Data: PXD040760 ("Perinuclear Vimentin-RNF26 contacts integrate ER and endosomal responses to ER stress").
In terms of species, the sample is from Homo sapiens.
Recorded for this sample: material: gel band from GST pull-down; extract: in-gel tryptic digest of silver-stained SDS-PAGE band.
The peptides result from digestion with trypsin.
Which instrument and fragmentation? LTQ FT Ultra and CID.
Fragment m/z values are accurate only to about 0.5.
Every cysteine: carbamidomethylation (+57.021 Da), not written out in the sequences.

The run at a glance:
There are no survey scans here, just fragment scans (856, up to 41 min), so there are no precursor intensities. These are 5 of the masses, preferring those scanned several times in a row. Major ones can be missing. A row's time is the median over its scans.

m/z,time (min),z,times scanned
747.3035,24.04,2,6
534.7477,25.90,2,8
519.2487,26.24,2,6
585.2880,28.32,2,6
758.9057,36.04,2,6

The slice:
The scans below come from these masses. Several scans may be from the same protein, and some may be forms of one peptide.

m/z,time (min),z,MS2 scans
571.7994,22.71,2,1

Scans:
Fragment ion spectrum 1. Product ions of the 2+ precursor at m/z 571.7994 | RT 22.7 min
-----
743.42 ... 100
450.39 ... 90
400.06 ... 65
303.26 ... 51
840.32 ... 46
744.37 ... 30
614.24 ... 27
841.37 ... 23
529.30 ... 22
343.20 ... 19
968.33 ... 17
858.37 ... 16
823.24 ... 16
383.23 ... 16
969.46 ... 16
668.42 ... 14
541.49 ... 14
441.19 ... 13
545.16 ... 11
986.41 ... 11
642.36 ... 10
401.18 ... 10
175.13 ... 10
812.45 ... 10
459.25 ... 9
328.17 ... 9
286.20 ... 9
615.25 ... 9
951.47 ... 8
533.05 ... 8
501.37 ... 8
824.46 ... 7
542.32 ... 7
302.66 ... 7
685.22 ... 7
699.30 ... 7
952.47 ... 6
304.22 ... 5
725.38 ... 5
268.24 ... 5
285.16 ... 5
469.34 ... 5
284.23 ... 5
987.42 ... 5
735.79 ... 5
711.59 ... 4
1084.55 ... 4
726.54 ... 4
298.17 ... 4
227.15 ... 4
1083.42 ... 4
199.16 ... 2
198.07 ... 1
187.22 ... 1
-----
Ranked matches: {"RQDTLPEAGR": "firm, 99%"}
Source protein: E3 ubiquitin-protein ligase RNF26 (RNF26, Q9BY78)
Fragment ions: 175.13 -> y1 | 268.24 -> b2-NH3 | 286.20 -> y3-NH3 | 303.26 -> y3 | 383.23 -> b3-NH3 | 400.06 -> b3 | 401.18 -> b3 iso1 | 501.37 -> b4 | 529.30 -> y5 | 614.24 -> b5 | 615.25 -> b5 iso1 | 642.36 -> y6 | 725.38 -> y7-H2O | 743.42 -> y7 | 744.37 -> y7 iso1 | 812.45 -> a7 | 823.24 -> b7-NH3 | 840.32 -> b7 | 841.37 -> b7 iso1 | 858.37 -> y8 | 951.47 -> b9-NH3 | 952.47 -> b9-NH3 iso1 | 968.33 -> b9 | 986.41 -> y9 | 987.42 -> y9 iso1

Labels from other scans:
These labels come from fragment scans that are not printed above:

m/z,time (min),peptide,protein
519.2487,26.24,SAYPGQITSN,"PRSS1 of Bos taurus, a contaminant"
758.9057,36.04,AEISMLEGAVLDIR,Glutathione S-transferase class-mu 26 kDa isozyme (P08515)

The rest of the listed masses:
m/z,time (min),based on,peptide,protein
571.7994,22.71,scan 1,RQDTLPEAGR,RNF26
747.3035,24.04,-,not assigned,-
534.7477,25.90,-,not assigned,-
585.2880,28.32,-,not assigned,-